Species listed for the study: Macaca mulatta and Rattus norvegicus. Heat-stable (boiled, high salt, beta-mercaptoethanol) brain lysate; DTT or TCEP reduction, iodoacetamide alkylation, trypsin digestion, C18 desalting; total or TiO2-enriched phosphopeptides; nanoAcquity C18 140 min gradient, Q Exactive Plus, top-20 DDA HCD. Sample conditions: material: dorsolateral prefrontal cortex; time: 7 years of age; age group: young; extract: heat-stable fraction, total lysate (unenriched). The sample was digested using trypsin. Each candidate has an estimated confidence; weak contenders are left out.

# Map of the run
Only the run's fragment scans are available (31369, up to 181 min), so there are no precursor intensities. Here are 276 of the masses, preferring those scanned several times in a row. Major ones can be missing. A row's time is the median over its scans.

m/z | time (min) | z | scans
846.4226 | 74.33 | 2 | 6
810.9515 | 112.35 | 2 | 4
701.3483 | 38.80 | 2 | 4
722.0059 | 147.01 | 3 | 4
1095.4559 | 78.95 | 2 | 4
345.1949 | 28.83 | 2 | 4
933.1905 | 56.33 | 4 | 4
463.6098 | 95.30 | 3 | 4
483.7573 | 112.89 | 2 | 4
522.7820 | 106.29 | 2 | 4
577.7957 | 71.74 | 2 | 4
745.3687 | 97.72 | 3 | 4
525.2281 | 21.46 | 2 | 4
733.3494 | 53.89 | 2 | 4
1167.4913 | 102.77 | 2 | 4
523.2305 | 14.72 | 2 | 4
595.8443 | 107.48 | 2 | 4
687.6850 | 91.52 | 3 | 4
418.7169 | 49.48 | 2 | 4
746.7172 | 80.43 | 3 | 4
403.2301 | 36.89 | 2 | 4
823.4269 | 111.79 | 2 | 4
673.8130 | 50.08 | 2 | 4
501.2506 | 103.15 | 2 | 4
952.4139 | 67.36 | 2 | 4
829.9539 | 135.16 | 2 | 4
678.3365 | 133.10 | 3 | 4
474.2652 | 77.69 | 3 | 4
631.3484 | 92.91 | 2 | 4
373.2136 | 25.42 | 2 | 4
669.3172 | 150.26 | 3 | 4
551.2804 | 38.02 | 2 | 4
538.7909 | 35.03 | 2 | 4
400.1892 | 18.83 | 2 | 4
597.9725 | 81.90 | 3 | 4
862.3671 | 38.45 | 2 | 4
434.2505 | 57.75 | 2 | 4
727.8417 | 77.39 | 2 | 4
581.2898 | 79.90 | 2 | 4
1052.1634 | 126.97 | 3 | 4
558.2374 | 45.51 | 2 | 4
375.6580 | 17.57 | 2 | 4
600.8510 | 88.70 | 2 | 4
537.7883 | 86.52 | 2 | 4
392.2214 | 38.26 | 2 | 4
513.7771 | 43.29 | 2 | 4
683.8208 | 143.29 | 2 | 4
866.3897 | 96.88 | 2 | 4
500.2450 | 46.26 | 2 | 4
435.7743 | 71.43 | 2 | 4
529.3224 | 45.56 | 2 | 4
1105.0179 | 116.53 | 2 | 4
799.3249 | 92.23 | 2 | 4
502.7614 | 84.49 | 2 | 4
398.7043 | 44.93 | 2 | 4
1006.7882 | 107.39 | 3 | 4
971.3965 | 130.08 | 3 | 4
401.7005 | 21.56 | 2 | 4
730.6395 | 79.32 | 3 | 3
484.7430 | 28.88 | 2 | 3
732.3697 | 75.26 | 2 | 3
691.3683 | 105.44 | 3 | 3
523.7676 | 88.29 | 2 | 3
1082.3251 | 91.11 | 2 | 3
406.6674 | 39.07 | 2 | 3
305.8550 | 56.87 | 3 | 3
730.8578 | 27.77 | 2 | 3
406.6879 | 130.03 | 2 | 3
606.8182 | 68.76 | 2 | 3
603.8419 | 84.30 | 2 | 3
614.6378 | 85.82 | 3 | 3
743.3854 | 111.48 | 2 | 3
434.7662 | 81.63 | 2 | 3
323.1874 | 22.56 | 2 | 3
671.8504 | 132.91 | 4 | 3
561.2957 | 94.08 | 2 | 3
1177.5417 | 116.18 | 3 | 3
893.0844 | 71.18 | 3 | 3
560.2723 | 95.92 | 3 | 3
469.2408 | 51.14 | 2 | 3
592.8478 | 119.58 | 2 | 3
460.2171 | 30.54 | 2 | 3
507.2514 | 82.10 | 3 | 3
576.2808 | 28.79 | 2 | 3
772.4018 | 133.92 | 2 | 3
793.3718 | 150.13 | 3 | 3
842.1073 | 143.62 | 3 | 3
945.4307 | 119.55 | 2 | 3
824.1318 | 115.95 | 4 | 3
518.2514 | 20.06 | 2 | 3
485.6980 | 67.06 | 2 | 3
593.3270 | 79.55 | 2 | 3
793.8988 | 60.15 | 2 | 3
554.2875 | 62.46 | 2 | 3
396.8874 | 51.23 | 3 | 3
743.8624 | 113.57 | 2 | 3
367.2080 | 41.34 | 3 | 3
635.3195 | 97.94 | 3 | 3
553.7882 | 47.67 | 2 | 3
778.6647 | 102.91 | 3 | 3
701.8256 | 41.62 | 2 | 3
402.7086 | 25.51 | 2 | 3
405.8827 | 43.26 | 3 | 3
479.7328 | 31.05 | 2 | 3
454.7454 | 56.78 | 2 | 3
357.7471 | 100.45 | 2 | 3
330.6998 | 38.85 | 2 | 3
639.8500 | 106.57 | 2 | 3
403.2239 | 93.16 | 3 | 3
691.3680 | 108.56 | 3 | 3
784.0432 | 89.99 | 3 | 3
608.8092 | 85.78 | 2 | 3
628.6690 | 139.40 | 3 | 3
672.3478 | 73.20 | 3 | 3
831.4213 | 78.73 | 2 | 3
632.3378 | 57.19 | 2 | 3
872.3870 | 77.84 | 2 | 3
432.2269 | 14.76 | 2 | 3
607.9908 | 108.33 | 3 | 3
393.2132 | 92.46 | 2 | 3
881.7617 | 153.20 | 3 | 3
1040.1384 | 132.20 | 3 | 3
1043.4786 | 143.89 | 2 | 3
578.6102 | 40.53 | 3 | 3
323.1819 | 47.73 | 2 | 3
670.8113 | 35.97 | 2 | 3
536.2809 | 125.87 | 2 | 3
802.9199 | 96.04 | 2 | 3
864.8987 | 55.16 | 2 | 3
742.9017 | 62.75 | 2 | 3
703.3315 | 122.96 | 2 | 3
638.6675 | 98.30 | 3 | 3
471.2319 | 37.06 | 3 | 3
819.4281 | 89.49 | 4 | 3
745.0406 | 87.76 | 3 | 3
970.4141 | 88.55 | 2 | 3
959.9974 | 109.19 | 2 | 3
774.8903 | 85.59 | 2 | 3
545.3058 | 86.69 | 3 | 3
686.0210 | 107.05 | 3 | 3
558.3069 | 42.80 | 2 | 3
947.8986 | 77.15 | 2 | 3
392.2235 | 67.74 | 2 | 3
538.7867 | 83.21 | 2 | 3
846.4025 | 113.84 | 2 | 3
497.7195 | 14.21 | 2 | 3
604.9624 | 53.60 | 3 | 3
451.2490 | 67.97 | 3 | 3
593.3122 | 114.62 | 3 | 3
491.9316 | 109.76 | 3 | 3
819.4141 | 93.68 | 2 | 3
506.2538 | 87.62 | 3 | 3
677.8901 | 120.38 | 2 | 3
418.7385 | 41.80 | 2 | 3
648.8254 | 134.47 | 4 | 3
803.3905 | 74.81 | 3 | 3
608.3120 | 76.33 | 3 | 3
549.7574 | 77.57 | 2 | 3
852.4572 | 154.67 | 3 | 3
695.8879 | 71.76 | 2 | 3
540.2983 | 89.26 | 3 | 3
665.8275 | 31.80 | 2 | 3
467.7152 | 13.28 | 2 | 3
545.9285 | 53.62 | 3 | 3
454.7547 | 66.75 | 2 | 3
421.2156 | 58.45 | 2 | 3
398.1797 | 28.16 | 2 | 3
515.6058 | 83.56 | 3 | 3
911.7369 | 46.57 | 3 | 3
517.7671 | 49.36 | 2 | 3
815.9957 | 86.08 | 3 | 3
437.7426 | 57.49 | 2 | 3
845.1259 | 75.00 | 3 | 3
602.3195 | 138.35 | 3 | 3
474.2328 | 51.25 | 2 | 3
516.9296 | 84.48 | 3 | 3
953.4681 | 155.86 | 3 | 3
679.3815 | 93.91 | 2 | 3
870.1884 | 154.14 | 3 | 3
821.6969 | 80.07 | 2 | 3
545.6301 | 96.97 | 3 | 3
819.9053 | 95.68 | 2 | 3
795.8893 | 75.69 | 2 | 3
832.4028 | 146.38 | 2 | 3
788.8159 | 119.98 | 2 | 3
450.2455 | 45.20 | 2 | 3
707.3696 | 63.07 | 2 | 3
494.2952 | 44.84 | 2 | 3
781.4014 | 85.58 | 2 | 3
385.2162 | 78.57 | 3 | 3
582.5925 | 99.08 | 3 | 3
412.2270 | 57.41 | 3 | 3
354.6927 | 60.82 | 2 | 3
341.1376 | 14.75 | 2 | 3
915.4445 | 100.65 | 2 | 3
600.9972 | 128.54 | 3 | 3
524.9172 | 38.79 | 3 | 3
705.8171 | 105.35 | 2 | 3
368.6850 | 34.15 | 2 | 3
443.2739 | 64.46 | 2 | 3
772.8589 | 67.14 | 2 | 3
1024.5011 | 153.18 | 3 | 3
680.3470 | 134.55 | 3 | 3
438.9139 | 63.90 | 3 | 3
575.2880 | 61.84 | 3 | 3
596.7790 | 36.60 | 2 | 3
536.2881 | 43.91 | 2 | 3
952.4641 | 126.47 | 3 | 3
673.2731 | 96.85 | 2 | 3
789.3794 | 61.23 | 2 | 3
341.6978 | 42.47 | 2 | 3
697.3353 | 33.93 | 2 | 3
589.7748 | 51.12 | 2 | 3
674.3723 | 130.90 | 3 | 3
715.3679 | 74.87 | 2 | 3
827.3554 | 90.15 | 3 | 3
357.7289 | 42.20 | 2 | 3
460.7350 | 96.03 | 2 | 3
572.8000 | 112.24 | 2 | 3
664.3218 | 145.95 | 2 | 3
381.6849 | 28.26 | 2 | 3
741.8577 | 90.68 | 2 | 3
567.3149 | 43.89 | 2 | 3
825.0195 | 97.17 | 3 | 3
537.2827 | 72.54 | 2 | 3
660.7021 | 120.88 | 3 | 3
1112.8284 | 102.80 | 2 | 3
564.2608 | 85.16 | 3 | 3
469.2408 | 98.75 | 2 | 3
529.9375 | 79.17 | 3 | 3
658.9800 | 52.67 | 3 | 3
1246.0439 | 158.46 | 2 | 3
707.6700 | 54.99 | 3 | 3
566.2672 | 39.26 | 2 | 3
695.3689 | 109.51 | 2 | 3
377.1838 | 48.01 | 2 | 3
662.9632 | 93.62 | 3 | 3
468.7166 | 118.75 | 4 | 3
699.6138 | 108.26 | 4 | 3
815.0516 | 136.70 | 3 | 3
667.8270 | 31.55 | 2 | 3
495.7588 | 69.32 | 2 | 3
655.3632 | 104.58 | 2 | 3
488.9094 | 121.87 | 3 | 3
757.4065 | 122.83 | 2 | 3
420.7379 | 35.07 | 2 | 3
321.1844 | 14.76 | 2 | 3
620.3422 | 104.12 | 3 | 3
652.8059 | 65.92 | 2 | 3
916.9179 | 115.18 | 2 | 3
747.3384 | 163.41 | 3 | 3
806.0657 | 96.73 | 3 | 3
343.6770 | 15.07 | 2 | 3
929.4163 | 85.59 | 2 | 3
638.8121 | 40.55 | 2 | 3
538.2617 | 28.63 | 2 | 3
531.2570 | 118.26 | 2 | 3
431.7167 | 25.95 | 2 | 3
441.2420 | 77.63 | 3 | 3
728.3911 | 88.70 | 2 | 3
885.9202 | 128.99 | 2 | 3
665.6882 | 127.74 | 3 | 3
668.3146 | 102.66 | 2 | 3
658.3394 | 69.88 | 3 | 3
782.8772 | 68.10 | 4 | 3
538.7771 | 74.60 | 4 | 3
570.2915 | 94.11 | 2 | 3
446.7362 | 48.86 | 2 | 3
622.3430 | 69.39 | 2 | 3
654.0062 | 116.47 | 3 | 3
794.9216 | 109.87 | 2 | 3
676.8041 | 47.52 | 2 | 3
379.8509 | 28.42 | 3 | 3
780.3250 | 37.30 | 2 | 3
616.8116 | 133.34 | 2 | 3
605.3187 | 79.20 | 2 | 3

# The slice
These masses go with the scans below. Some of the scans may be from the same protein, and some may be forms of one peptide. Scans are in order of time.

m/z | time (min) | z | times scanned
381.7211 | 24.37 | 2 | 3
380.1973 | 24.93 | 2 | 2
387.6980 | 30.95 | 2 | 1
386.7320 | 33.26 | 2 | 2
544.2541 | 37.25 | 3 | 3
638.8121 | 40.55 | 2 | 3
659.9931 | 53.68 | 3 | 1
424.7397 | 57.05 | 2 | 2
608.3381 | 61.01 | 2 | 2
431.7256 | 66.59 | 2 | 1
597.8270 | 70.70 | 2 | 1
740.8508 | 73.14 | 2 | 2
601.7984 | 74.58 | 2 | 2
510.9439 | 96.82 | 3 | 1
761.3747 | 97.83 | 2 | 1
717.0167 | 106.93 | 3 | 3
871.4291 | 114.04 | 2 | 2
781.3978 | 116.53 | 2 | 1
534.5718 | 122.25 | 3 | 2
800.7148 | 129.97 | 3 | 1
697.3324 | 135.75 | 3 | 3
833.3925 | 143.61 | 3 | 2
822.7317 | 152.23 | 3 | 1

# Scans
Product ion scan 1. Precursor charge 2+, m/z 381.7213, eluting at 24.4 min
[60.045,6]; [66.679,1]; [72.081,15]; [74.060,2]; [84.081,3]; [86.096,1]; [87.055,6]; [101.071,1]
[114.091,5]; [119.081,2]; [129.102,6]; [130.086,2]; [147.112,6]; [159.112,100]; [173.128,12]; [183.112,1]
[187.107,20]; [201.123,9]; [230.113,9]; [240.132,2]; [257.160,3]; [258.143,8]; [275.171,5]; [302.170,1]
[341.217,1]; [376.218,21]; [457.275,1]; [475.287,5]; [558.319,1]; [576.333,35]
Interpretation: SVTVTQK
Confidence: 99%
Source protein: Neurofilament medium polypeptide (NEFM, F6XT64)
Fragment matches: y1 (147.112), y2 (275.171), y3 (376.218), y4 (475.287), y5 (576.333), b2 (187.107), y1-H2O (129.102), y1-NH3 (130.086), y2-H2O (257.160), y2-NH3 (258.143), y4-H2O (457.275), y5-H2O (558.319), a1 (60.045), a2 (159.112), internal VT-CO (173.128), internal VT-H2O (183.112), internal VT (201.123), internal TQ (230.113), internal TVT (302.170), imm V (72.081), imm T (74.060), imm K-NH3 (84.081), imm Q (101.071)

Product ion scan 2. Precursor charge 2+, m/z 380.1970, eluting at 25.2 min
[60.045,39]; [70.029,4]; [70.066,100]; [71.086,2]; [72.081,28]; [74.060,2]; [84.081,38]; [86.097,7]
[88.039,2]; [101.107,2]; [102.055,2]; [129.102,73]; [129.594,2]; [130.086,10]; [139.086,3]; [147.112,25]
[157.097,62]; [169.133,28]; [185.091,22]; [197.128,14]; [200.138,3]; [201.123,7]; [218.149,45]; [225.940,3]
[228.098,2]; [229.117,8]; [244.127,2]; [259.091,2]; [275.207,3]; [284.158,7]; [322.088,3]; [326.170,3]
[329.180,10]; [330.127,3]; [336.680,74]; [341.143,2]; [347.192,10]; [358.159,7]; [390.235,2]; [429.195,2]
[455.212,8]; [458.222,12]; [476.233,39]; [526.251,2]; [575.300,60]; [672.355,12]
Interpretation: SPVEEAK
Confidence: 99%
Source protein: Neurofilament medium polypeptide (NEFM, F6XT64)
Fragment matches: y1 (147.112), y2 (218.149), y3 (347.192), y4 (476.233), y5 (575.300), y6 (672.355), y6²⁺ (336.680), b2 (185.091), b3 (284.158), y1-H2O (129.102), y1-NH3 (130.086), y2-H2O (200.138), y2-NH3 (201.123), y3-H2O (329.180), y4-H2O (458.222), a1 (60.045), a2 (157.097), internal PV-CO (169.133), internal PV (197.128), internal VE (229.117), internal EE (259.091), internal PVE (326.170), internal EEA (330.127), internal VEE (358.159), internal VEEA (429.195), internal PVEE (455.212), internal PVEEA (526.251), imm P (70.066), imm V (72.081), imm K-NH3 (84.081), imm K (101.107), imm E (102.055)

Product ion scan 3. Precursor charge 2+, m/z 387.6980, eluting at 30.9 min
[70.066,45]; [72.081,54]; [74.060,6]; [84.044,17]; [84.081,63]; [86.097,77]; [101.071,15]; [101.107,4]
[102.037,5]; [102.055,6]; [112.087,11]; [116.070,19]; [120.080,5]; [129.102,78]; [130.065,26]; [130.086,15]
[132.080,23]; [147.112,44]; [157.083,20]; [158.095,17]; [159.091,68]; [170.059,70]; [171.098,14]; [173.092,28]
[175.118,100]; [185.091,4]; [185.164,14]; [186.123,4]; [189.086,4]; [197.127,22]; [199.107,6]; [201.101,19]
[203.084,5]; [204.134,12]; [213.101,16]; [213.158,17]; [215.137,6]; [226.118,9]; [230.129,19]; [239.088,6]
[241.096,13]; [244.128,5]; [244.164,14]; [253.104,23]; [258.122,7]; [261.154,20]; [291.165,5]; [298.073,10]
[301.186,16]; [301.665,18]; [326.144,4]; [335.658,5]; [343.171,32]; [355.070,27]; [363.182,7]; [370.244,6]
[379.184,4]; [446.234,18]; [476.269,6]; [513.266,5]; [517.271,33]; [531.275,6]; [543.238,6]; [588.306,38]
Interpretation: WAAGQNK
Confidence: 90%
Source protein: Endothelial differentiation-related factor 1 (Edf1, P69736, Rattus norvegicus)
Fragment matches: y1 (147.112), y2 (261.154), y4 (446.234), y5 (517.271), y6 (588.306), b2 (258.122), y1-H2O (129.102), y1-NH3 (130.086), y2-NH3 (244.128), a2 (230.129), parent-NH3²⁺ (379.184), imm Q-NH3 (84.044), imm K-NH3 (84.081), imm Q (101.071), imm K (101.107), imm W (159.091)

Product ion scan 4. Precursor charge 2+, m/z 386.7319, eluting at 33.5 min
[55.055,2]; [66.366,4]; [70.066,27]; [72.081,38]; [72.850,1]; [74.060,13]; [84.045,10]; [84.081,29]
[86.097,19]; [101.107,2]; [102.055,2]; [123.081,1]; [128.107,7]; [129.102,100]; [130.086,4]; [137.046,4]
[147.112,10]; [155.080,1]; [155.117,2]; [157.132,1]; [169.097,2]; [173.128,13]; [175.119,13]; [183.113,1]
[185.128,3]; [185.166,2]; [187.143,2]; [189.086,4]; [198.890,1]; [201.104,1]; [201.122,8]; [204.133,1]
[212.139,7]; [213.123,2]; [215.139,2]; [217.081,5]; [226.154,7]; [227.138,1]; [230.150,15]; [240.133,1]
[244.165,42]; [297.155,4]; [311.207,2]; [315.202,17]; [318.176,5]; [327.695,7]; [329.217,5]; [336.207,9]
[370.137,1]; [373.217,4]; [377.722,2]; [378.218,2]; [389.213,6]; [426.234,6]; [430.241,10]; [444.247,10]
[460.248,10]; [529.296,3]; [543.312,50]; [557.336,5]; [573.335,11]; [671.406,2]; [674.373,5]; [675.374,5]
Interpretation: TKVEAPK
Confidence: 99%
Source protein: Neurofilament medium polypeptide (NEFM, F6XT64)
Fragment matches: y1 (147.112), y2 (244.165), y3 (315.202), y4 (444.247), y5 (543.312), y6 (671.406), y6²⁺ (336.207), b2 (230.150), b3 (329.217), b5 (529.296), y1-H2O (129.102), y1-NH3 (130.086), y2-H2O (226.154), y2-NH3 (227.138), y4-H2O (426.234), y6-NH3²⁺ (327.695), b2-H2O (212.139), b2-NH3 (213.123), b3-H2O (311.207), a1 (74.060), parent-H2O²⁺ (377.722), parent-NH3²⁺ (378.218), internal AP (169.097), imm P (70.066), imm V (72.081), imm E-H2O (84.045), imm K-NH3 (84.081), imm K (101.107), imm E (102.055)

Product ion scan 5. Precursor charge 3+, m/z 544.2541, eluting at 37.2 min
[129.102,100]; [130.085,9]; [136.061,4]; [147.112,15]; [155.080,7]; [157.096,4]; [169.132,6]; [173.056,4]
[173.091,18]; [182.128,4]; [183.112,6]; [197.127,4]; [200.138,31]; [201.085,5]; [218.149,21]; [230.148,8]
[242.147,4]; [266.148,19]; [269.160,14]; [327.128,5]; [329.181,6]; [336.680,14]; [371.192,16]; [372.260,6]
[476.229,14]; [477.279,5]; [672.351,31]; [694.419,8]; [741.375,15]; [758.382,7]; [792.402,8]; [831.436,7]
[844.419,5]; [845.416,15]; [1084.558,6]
Relative to scan 2, this peptide measures about 871.36 Da heavier. Shared peaks include scan 2's y1, y2, y4, y6 and y6²⁺.
Interpretation: AKS[+79.9663]PVTKS[+79.9663]PVEEAK
Confidence: 95%
Not ruled out: AKSPVT[+79.9663]KS[+79.9663]PVEEAK 5%
These differ only in where the modification sits.
Source protein: Neurofilament medium polypeptide (NEFM, F6XT64)
Fragment matches (best match): y1 (147.112), y2 (218.149), y4 (476.229), y6 (672.351), y6²⁺ (336.680), b2 (200.138), b7 (792.402), y1-H2O (129.102), y1-NH3 (130.085), y3-H2O (329.181), y7-H3PO4 (741.375), y7-H3PO4²⁺ (371.192), b2-H2O (182.128), b2-NH3 (183.112), b3-H3PO4 (269.160), b7-H3PO4 (694.419), internal PV-CO (169.132), internal EA-CO (173.091), internal PV (197.127), internal EA (201.085), internal TK (230.148)

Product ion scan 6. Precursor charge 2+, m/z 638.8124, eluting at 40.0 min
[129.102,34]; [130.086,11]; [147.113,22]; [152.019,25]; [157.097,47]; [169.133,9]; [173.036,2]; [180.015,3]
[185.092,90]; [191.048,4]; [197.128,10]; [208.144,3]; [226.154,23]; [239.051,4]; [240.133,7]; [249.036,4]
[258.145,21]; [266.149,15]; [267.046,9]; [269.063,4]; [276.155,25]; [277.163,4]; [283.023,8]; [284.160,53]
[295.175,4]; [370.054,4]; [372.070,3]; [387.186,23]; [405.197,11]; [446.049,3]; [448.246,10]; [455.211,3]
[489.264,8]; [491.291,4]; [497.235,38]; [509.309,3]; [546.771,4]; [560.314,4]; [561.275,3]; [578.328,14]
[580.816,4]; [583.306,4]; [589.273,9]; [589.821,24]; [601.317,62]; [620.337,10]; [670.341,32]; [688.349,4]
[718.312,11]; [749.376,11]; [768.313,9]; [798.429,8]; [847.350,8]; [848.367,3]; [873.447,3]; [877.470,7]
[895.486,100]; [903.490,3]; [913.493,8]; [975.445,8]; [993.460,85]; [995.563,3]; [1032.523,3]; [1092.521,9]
Interpretation: SPVPKS[+79.9663]PVEEK
Confidence: 99%
Source protein: Neurofilament medium polypeptide (NEFM, F6XT64)
Fragment matches: y1 (147.113), y2 (276.155), y3 (405.197), y5 (601.317), y6 (768.313), y8 (993.460), y8²⁺ (497.235), y9 (1092.521), y9²⁺ (546.771), b2 (185.092), b3 (284.160), b5 (509.309), b7²⁺ (387.186), y1-H2O (129.102), y1-NH3 (130.086), y2-H2O (258.145), y5-H2O (583.306), y6-H3PO4 (670.341), y7-H3PO4 (798.429), y8-H3PO4 (895.486), y8-H2O (975.445), y8-H3PO4²⁺ (448.246), b3-H2O (266.149), b5-H2O (491.291), b6-H3PO4 (578.328), b9-H3PO4 (903.490), b10-H3PO4 (1032.523), a2 (157.097), parent-H3PO4²⁺ (589.821), internal PV-CO (169.133), internal PV (197.128), internal PK (226.154), internal PVEE (455.211), internal PVPKS[+79.9663] (589.273), internal PKS[+79.9663]PVE (718.312)

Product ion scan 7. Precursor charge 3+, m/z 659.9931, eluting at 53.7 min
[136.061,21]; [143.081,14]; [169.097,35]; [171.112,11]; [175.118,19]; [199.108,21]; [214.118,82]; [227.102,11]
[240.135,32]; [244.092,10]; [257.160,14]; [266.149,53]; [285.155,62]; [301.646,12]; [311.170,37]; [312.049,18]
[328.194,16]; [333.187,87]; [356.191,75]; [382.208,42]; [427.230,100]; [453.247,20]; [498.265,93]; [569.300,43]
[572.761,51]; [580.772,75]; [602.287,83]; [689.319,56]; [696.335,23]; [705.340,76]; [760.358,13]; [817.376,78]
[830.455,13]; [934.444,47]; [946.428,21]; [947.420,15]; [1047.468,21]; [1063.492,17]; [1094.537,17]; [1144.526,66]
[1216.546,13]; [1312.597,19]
Interpretation: AAAAAAAAPPAPTEGASPGDSAR
Confidence: 99%
Source protein: Caskin-1 (CASKIN1, F6QHA2)
Fragment matches: y1 (175.118), y3 (333.187), y6 (602.287), y6²⁺ (301.646), y7 (689.319), y8 (760.358), y9 (817.376), y10 (946.428), y11 (1047.468), y12 (1144.526), y12²⁺ (572.761), y14 (1312.597), y15²⁺ (705.340), b2 (143.081), b3 (214.118), b4 (285.155), b5 (356.191), b6 (427.230), b7 (498.265), b8 (569.300), y15-H2O²⁺ (696.335), a4 (257.160), a5 (328.194), internal AP (169.097), internal PT-CO (171.112), internal PT (199.108), internal AAP (240.135), internal APP (266.149), internal AAAP (311.170)

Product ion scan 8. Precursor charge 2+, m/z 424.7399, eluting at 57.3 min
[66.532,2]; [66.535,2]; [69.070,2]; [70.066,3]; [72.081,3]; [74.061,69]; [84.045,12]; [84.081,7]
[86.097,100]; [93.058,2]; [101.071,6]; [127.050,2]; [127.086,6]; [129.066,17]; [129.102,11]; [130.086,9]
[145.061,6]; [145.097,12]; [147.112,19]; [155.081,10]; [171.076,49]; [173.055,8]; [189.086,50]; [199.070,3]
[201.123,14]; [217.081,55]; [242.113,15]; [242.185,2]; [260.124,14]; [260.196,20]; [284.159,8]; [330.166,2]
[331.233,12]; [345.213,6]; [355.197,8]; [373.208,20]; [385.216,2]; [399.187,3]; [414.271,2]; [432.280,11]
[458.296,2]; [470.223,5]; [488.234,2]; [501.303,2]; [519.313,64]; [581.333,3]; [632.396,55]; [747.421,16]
Interpretation: TDISTALK
Confidence: 99%
Source protein: Neurofilament medium polypeptide (NEFM, F6XT64)
Fragment matches: y1 (147.112), y2 (260.196), y3 (331.233), y4 (432.280), y5 (519.313), y6 (632.396), y7 (747.421), b2 (217.081), b3 (330.166), y1-H2O (129.102), y1-NH3 (130.086), y2-H2O (242.185), y4-H2O (414.271), y5-H2O (501.303), b2-H2O (199.070), b4-H2O (399.187), a1 (74.061), a2 (189.086), internal IS (201.123), internal STA-H2O (242.113), internal STA (260.124), internal ISTA (373.208), imm K-NH3 (84.081), imm L/I (86.097)

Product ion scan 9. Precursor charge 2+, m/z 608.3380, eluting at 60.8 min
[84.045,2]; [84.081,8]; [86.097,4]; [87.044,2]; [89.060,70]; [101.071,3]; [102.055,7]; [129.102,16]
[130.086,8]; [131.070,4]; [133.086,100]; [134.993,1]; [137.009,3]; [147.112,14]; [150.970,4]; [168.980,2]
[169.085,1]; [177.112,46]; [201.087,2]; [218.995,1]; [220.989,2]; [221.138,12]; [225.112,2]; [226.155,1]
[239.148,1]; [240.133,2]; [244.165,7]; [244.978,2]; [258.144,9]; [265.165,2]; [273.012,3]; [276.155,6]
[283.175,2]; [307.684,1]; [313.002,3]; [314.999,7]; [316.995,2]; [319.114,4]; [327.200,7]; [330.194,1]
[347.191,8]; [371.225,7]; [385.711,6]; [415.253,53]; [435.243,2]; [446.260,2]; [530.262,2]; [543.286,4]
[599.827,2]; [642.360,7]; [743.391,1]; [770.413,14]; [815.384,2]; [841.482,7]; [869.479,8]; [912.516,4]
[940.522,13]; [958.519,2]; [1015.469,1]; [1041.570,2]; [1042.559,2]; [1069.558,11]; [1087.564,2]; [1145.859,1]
Interpretation: TREGVVQVAEK
Confidence: 99%
Source protein: a variant or close relative of Beta-synuclein (EGK_17180, A0A8J8Y699)
Fragment matches: y1 (147.112), y2 (276.155), y3 (347.191), y4 (446.260), y9 (958.519), b5 (543.286), b6 (642.360), b7 (770.413), b7²⁺ (385.711), b8 (869.479), b8²⁺ (435.243), b9 (940.522), b10 (1069.558), y1-H2O (129.102), y1-NH3 (130.086), y2-H2O (258.144), a8 (841.482), a10 (1041.570), parent-NH3²⁺ (599.827), internal VVQ (327.200), imm E-H2O (84.045), imm K-NH3 (84.081), imm Q (101.071), imm E (102.055)

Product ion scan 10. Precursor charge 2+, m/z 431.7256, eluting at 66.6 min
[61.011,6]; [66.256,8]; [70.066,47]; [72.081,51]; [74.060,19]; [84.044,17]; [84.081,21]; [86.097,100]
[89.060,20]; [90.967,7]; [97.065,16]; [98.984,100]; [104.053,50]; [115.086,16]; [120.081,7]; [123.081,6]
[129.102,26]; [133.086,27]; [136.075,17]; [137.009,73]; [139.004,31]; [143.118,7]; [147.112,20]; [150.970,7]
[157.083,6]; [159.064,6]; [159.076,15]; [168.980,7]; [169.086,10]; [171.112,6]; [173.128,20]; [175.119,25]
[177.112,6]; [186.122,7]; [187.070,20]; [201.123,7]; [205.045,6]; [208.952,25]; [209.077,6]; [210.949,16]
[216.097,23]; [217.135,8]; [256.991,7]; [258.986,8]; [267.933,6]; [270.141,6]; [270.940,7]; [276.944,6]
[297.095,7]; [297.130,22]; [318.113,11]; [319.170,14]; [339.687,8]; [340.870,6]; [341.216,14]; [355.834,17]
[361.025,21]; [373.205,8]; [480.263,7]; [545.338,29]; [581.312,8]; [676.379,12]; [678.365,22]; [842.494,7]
Interpretation: DAMILSGR
Confidence: 35%
Source protein: non-specific serine/threonine protein kinase (WNK1, F7A652), if the peptide is right
Fragment matches: y1 (175.119), y3 (319.170), y5 (545.338), y6 (676.379), b2 (187.070), b3 (318.113), a2 (159.076), imm L/I (86.097), imm M (104.053)

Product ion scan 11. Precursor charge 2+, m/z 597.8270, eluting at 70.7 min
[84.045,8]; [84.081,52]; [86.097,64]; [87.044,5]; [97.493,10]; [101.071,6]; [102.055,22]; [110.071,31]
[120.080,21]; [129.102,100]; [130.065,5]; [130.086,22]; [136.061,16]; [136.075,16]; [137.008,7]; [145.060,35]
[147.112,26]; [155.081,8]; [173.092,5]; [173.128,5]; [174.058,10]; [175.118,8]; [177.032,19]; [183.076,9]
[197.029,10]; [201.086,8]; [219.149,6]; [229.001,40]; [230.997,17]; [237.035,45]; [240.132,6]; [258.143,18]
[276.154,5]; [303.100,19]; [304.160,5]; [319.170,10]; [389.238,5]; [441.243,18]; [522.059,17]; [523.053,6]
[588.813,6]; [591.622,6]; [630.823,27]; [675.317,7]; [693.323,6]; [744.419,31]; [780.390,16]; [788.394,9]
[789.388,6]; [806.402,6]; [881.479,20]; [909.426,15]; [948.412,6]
Interpretation: EAIHNQLLEK
Confidence: 99%
Source protein: Prefoldin subunit 1 (EGK_16914, A0A8J8Y8M9)
Fragment matches: y1 (147.112), y2 (276.154), y3 (389.238), y6 (744.419), y7 (881.479), y7²⁺ (441.243), b2 (201.086), b6 (693.323), b7 (806.402), y1-H2O (129.102), y1-NH3 (130.086), y2-H2O (258.143), b2-H2O (183.076), b6-H2O (675.317), b7-H2O (788.394), b7-NH3 (789.388), a1 (102.055), a2 (173.092), parent-H2O²⁺ (588.813), imm E-H2O (84.045), imm K-NH3 (84.081), imm L/I (86.097), imm Q (101.071), imm H (110.071)

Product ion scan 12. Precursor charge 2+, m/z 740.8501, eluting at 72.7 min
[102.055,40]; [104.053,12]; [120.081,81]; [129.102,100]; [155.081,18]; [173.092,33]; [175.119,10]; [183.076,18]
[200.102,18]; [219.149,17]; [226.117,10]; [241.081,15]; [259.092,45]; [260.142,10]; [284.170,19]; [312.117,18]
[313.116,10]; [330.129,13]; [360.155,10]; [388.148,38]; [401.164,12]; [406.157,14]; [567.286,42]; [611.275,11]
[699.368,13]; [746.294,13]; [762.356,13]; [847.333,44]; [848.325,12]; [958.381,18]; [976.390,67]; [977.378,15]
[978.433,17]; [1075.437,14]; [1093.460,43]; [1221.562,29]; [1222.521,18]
Interpretation: KMKDTDSEEEIR
Confidence: 90%
Source protein: Calmodulin-1 (Calm1, P0DP29, Rattus norvegicus) (or a close relative)
Fragment matches: y1 (175.119), y6 (762.356), y8 (978.433), y9 (1093.460), y10 (1221.562), y10²⁺ (611.275), b2 (260.142), y9-H2O (1075.437), imm E (102.055), imm M (104.053)

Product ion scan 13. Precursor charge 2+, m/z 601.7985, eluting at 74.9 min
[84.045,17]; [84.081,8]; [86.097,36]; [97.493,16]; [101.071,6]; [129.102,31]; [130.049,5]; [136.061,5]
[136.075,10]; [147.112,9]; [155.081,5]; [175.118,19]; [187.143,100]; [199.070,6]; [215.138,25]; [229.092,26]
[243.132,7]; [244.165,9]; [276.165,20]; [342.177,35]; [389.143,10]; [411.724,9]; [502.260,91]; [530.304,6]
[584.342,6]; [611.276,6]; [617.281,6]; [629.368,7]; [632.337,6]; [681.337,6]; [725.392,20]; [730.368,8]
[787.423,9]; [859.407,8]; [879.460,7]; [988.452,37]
Interpretation: TLEELDPETR
Confidence: 99%
Source protein: Large ribosomal subunit protein mL54 (MRPL54, I2CY71)
Fragment matches: y1 (175.118), y2 (276.165), y4 (502.260), y5 (617.281), y6 (730.368), y7 (859.407), y8 (988.452), b2 (215.138), a2 (187.143), internal LE (243.132), imm E-H2O (84.045), imm L/I (86.097)

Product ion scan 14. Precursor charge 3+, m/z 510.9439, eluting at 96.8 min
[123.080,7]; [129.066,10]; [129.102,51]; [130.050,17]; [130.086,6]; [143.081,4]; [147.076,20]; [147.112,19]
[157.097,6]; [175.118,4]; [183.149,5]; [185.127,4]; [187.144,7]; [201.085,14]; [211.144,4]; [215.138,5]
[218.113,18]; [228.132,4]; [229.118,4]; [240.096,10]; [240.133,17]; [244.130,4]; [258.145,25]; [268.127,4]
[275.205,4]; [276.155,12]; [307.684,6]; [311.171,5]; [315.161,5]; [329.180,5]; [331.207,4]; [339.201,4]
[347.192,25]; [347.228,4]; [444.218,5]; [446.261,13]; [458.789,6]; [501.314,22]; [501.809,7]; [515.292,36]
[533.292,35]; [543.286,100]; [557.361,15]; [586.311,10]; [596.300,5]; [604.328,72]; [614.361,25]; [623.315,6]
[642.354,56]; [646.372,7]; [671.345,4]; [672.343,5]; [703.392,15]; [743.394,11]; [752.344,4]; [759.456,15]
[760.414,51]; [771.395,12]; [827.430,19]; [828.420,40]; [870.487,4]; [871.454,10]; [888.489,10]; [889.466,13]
Interpretation: TREGVVQ[+0.9840]GVASVAEK
Confidence: 99%
Source protein: Beta-synuclein (EGK_17180, A0A8J8Y699)
Fragment matches: y1 (147.112), y2 (276.155), y3 (347.192), y4 (446.261), y5 (533.292), y6 (604.328), y7 (703.392), y8 (760.414), y9 (889.466), b4 (444.218), b5 (543.286), b6 (642.354), b7 (771.395), b8 (828.420), y1-H2O (129.102), y1-NH3 (130.086), y2-H2O (258.145), y3-H2O (329.180), y6-H2O (586.311), y8-NH3 (743.394), y9-H2O (871.454), a5 (515.292), a6 (614.361), internal GV (157.097), internal AE (201.085), internal GVA (228.132), internal VQ[+0.9840] (229.118)

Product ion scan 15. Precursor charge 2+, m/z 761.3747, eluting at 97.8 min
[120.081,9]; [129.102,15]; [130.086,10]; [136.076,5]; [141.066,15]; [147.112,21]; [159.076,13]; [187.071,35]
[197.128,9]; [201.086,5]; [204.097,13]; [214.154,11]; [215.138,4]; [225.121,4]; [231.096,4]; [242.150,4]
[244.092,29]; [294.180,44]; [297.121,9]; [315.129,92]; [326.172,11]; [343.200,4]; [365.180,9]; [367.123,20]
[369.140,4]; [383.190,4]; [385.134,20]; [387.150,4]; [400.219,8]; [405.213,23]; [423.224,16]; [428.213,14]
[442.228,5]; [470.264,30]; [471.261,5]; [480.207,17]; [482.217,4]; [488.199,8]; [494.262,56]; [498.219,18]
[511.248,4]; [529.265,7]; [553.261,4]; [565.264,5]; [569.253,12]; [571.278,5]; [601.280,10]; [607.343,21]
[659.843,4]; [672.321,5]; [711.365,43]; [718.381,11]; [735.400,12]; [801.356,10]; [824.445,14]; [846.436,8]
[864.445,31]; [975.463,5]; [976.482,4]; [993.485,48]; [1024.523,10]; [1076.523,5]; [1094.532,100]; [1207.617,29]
Interpretation: ADQLTEEQIAEFK
Confidence: 99%
Source protein: Calmodulin-1 (Calm1, P0DP29, Rattus norvegicus)
Fragment matches: y1 (147.112), y2 (294.180), y3 (423.224), y4 (494.262), y5 (607.343), y6 (735.400), y7 (864.445), y8 (993.485), y9 (1094.532), y10 (1207.617), b2 (187.071), b3 (315.129), b4 (428.213), b5 (529.265), y1-H2O (129.102), y1-NH3 (130.086), y3-H2O (405.213), y6-NH3 (718.381), y7-H2O (846.436), y9-H2O (1076.523), b3-H2O (297.121), b5-H2O (511.248), a2 (159.076), a4 (400.219), internal LT-H2O (197.128), internal AE (201.086), internal QL-CO (214.154), internal LT (215.138), internal TE (231.096), internal QL (242.150), internal DQ (244.092), internal EEQ-H2O (369.140), internal EEQ (387.150), internal EQIA (442.228), internal TEEQ (488.199), imm F (120.081)

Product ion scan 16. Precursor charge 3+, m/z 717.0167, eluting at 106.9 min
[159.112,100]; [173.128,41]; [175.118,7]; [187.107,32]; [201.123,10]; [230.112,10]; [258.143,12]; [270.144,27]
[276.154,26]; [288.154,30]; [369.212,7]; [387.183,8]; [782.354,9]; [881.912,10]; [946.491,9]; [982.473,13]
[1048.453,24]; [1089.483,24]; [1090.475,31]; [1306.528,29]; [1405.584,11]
Interpretation: SVTVTQKVEEHEETFEEK
Confidence: 90%
Source protein: Neurofilament medium polypeptide (NEFM, F6XT64)
Fragment matches: y2 (276.154), y6 (782.354), y8 (1048.453), y10 (1306.528), y11 (1405.584), y14²⁺ (881.912), b2 (187.107), b3 (288.154), y2-H2O (258.143), y3-H2O (387.183), b3-H2O (270.144), b4-H2O (369.212), a2 (159.112), internal VT-CO (173.128), internal VT (201.123), internal TQ (230.112)

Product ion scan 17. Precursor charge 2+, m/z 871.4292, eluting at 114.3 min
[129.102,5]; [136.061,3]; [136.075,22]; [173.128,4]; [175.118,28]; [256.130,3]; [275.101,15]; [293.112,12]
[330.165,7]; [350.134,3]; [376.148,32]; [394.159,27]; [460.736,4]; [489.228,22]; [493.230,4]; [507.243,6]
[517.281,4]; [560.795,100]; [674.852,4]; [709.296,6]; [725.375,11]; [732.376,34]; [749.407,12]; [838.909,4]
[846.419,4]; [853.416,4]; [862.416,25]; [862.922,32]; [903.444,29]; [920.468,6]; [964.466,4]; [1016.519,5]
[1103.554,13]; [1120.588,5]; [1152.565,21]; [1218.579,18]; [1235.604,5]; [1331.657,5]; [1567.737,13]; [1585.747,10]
Interpretation: [+42.0106]-SYTLDSLGNPSAYRR
Confidence: 99%
Source protein: Neurofilament medium polypeptide (NEFM, F6XT64)
Fragment matches: y1 (175.118), y6 (749.407), y8 (920.468), y8²⁺ (460.736), y9²⁺ (517.281), y10 (1120.588), y10²⁺ (560.795), y11 (1235.604), y12²⁺ (674.852), y13²⁺ (725.375), b2 (293.112), b3 (394.159), b4 (507.243), b6 (709.296), b14 (1567.737), y6-NH3 (732.376), y7-NH3 (846.419), y8-NH3 (903.444), y9-NH3 (1016.519), y10-NH3 (1103.554), y11-NH3 (1218.579), y12-NH3 (1331.657), b2-H2O (275.101), b3-H2O (376.148), b4-H2O (489.228), parent-H2O²⁺ (862.416), parent-NH3²⁺ (862.922), internal PSA (256.130), internal TLD (330.165), internal YTLD (493.230), imm Y (136.075)

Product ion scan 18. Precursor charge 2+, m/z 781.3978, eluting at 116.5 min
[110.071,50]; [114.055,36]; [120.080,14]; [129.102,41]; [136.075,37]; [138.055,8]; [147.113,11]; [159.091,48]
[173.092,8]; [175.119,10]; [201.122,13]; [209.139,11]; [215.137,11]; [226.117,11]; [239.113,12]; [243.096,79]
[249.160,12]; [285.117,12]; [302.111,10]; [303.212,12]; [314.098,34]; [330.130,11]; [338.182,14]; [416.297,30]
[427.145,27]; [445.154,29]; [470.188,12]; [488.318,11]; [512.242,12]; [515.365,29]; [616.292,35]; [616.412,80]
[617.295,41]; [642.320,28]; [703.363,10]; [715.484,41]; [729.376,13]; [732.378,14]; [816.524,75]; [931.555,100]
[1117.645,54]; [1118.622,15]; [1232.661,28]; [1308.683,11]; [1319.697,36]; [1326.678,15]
Interpretation: [+42.0106]-AESDWDTVTVLRK
Confidence: 99%
Source protein: Endothelial differentiation-related factor 1 (Edf1, P69736, Rattus norvegicus)
Fragment matches: y1 (147.113), y2 (303.212), y3 (416.297), y4 (515.365), y5 (616.412), y6 (715.484), y7 (816.524), y8 (931.555), y9 (1117.645), y10 (1232.661), y11 (1319.697), b1 (114.055), b2 (243.096), b3 (330.130), b4 (445.154), y1-H2O (129.102), b4-H2O (427.145), internal TV (201.122), internal DW (302.111), imm W (159.091)

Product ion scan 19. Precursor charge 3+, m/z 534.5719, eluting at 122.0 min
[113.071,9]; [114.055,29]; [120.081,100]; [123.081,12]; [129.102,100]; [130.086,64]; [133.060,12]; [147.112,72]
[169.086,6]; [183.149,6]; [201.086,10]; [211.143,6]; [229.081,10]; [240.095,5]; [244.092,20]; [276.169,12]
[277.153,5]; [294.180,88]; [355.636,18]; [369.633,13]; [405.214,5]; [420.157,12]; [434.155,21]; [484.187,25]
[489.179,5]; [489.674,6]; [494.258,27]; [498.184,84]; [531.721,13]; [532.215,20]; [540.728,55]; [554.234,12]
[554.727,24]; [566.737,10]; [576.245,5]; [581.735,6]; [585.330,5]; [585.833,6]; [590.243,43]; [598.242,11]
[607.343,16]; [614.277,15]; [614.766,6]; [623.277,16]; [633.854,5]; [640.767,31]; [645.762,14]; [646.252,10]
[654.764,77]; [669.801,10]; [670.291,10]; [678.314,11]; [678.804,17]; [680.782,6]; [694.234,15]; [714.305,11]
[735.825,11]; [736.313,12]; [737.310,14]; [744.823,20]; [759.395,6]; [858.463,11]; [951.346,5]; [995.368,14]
Compared with scan 15, this peptide measures about 79.96 Da heavier. Recurring here: that scan's y1, y2, y4 and y5.
Interpretation: ADQLT[+79.9663]EEQIAEFK
Confidence: 90%
Source protein: Calmodulin-1 (Calm1, P0DP29, Rattus norvegicus)
Fragment matches: y1 (147.112), y2 (294.180), y4 (494.258), y5 (607.343), b8 (995.368), y1-H2O (129.102), y1-NH3 (130.086), y2-H2O (276.169), y2-NH3 (277.153), y3-H2O (405.214), imm F (120.081)

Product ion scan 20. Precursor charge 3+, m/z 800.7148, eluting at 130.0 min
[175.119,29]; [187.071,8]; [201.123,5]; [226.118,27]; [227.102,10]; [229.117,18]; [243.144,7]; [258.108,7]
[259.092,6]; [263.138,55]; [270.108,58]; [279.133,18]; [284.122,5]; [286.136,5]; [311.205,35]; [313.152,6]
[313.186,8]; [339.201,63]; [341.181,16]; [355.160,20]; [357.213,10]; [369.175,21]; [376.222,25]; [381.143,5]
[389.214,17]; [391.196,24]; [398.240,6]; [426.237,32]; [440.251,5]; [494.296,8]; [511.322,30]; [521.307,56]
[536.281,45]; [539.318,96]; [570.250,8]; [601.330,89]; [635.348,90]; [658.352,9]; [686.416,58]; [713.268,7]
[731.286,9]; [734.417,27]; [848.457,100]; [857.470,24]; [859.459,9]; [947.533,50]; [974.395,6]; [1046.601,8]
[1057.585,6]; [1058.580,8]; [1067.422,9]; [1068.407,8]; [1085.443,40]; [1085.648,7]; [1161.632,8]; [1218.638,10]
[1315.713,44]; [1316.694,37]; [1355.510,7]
Interpretation: AGEEETGGPEQPGDVVNVVFVDR
Confidence: 99%
Source protein: Ferredoxin-2, mitochondrial (FDX2, A0A5F8AEX5)
Fragment matches: y1 (175.119), y3 (389.214), y4 (536.281), y5 (635.348), y6 (734.417), y7 (848.457), y8 (947.533), y9 (1046.601), y10 (1161.632), y11 (1218.638), y12 (1315.713), y12²⁺ (658.352), b3 (258.108), b8 (731.286), b11 (1085.443), b8-H2O (713.268), b11-H2O (1067.422), b11-NH3 (1068.407), internal PGD (270.108), internal GPE (284.122), internal TGGP (313.152), internal VVN (313.186), internal PEQ (355.160), internal PGDV (369.175)

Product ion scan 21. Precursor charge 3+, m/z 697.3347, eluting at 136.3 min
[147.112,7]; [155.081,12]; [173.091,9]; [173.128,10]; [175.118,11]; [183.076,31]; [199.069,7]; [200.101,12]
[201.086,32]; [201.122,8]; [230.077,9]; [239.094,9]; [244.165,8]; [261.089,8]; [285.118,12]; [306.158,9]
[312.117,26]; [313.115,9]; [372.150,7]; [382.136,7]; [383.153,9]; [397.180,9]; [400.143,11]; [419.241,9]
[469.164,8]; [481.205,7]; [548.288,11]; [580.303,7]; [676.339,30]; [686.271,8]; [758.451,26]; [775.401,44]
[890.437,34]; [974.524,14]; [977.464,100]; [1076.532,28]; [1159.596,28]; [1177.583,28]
Interpretation: [-17.0265]-QSGGSSQAGAVTVSDVQELMR
Confidence: 99%
Source protein: 26S proteasome non-ATPase regulatory subunit 9 (PSMD9, G7N617)
Fragment matches: y1 (175.118), y2 (306.158), y3 (419.241), y4 (548.288), y5 (676.339), y6 (775.401), y7 (890.437), y8 (977.464), y9 (1076.532), y10 (1177.583), b2 (199.069), b4 (313.115), b5 (400.143), b8 (686.271), b5-H2O (382.136), b6-H2O (469.164), a4 (285.118), a5 (372.150), internal VT-CO (173.128), internal QA (200.101), internal VT (201.122)

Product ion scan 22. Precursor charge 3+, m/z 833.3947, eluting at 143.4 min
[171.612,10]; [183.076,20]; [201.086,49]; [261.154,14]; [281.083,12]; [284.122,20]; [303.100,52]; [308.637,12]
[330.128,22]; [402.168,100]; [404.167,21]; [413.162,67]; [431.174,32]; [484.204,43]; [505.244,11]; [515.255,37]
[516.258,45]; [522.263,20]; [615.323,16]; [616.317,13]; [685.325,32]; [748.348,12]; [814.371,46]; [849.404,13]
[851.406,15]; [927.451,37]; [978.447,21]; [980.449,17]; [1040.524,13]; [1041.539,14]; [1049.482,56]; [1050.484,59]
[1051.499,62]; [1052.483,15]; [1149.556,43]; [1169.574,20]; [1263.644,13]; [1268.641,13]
Interpretation: [+42.0106]-SAETATGPTEDQVEILEYNFNK
Confidence: 90%
Source protein: Homeodomain-only protein (HOPX, F7EU22)
Fragment matches: y2 (261.154), y4 (522.263), y5 (685.325), y6 (814.371), y7 (927.451), y8 (1040.524), y9 (1169.574), y10 (1268.641), b2 (201.086), b3 (330.128), b4 (431.174), b2-H2O (183.076), b4-H2O (413.162), b5-H2O (484.204)

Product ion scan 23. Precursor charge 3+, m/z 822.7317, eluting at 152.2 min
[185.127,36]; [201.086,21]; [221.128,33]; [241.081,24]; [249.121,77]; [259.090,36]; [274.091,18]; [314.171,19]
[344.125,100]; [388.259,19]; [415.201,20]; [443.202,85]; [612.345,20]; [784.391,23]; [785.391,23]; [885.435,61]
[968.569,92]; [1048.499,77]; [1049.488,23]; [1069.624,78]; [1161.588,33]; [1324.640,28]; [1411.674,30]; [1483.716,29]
Interpretation: LAEEVPMDVASYLYTGDSHQLK
Confidence: 90%
Source protein: G protein-coupled receptor 158 (GPR158, F7H1N3)
Fragment matches: y3 (388.259), y5 (612.345), y7 (784.391), y8 (885.435), y9 (1048.499), y10 (1161.588), y11 (1324.640), y12 (1411.674), b2 (185.127), b3 (314.171), b4 (443.202), internal PMD (344.125), y7 isotope (785.391)

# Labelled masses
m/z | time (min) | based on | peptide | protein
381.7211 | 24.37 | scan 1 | SVTVTQK | NEFM
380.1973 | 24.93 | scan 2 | SPVEEAK | NEFM
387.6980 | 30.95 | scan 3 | WAAGQNK | Edf1
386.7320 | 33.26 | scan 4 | TKVEAPK | NEFM
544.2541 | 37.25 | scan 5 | AKS[+79.9663]PVTKS[+79.9663]PVEEAK (site uncertain) | NEFM
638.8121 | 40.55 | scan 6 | SPVPKS[+79.9663]PVEEK | NEFM
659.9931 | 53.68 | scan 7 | AAAAAAAAPPAPTEGASPGDSAR | CASKIN1
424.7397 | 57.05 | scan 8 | TDISTALK | NEFM
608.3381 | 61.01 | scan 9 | TREGVVQVAEK | a variant or close relative of Beta-synuclein (A0A8J8Y699)
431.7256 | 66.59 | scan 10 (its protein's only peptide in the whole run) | DAMILSGR (only a guess) | WNK1, if the peptide is right (rests on one peptide)
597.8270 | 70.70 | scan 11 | EAIHNQLLEK | Prefoldin subunit 1 (A0A8J8Y8M9)
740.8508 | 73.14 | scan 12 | KMKDTDSEEEIR | Calm1 (or a close relative)
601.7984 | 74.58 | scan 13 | TLEELDPETR | MRPL54
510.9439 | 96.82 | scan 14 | TREGVVQ[+0.9840]GVASVAEK | Beta-synuclein (A0A8J8Y699)
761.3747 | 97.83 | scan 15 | ADQLTEEQIAEFK | Calm1
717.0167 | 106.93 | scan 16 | SVTVTQKVEEHEETFEEK | NEFM
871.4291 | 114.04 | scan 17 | [+42.0106]-SYTLDSLGNPSAYRR | NEFM
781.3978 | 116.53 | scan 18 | [+42.0106]-AESDWDTVTVLRK | Edf1
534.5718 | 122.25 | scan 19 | ADQLT[+79.9663]EEQIAEFK | Calm1
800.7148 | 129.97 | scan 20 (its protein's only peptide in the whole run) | AGEEETGGPEQPGDVVNVVFVDR | FDX2 (rests on one peptide)
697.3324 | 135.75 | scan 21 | [-17.0265]-QSGGSSQAGAVTVSDVQELMR | PSMD9
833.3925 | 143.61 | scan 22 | [+42.0106]-SAETATGPTEDQVEILEYNFNK | HOPX
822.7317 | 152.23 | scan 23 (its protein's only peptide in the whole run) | LAEEVPMDVASYLYTGDSHQLK | GPR158 (rests on one peptide)

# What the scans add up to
- Scans 1, 2, 4, 5, 6, 8, 16 and 17: 8 peptides of Neurofilament medium polypeptide (NEFM, F6XT64). These scans cover residues 2-16, 264-271, 440-446, 618-628, 681-694 and 879-896 of its 919 residues.
- Scans 3 and 18: 2 peptides of Endothelial differentiation-related factor 1 (Edf1, P69736, Rattus norvegicus). These scans cover residues 2-14 and 44-50 of its 148 residues.
- Scans 9 and 14: 2 peptides of Beta-synuclein (EGK_17180, A0A8J8Y699) or of its close relatives.
- Scans 12, 15 and 19: 2 peptides of Calmodulin-1 (Calm1, P0DP29, Rattus norvegicus). These scans cover residues 2-14 and 76-87 of its 149 residues. 1 of the peptides could also come from a close relative.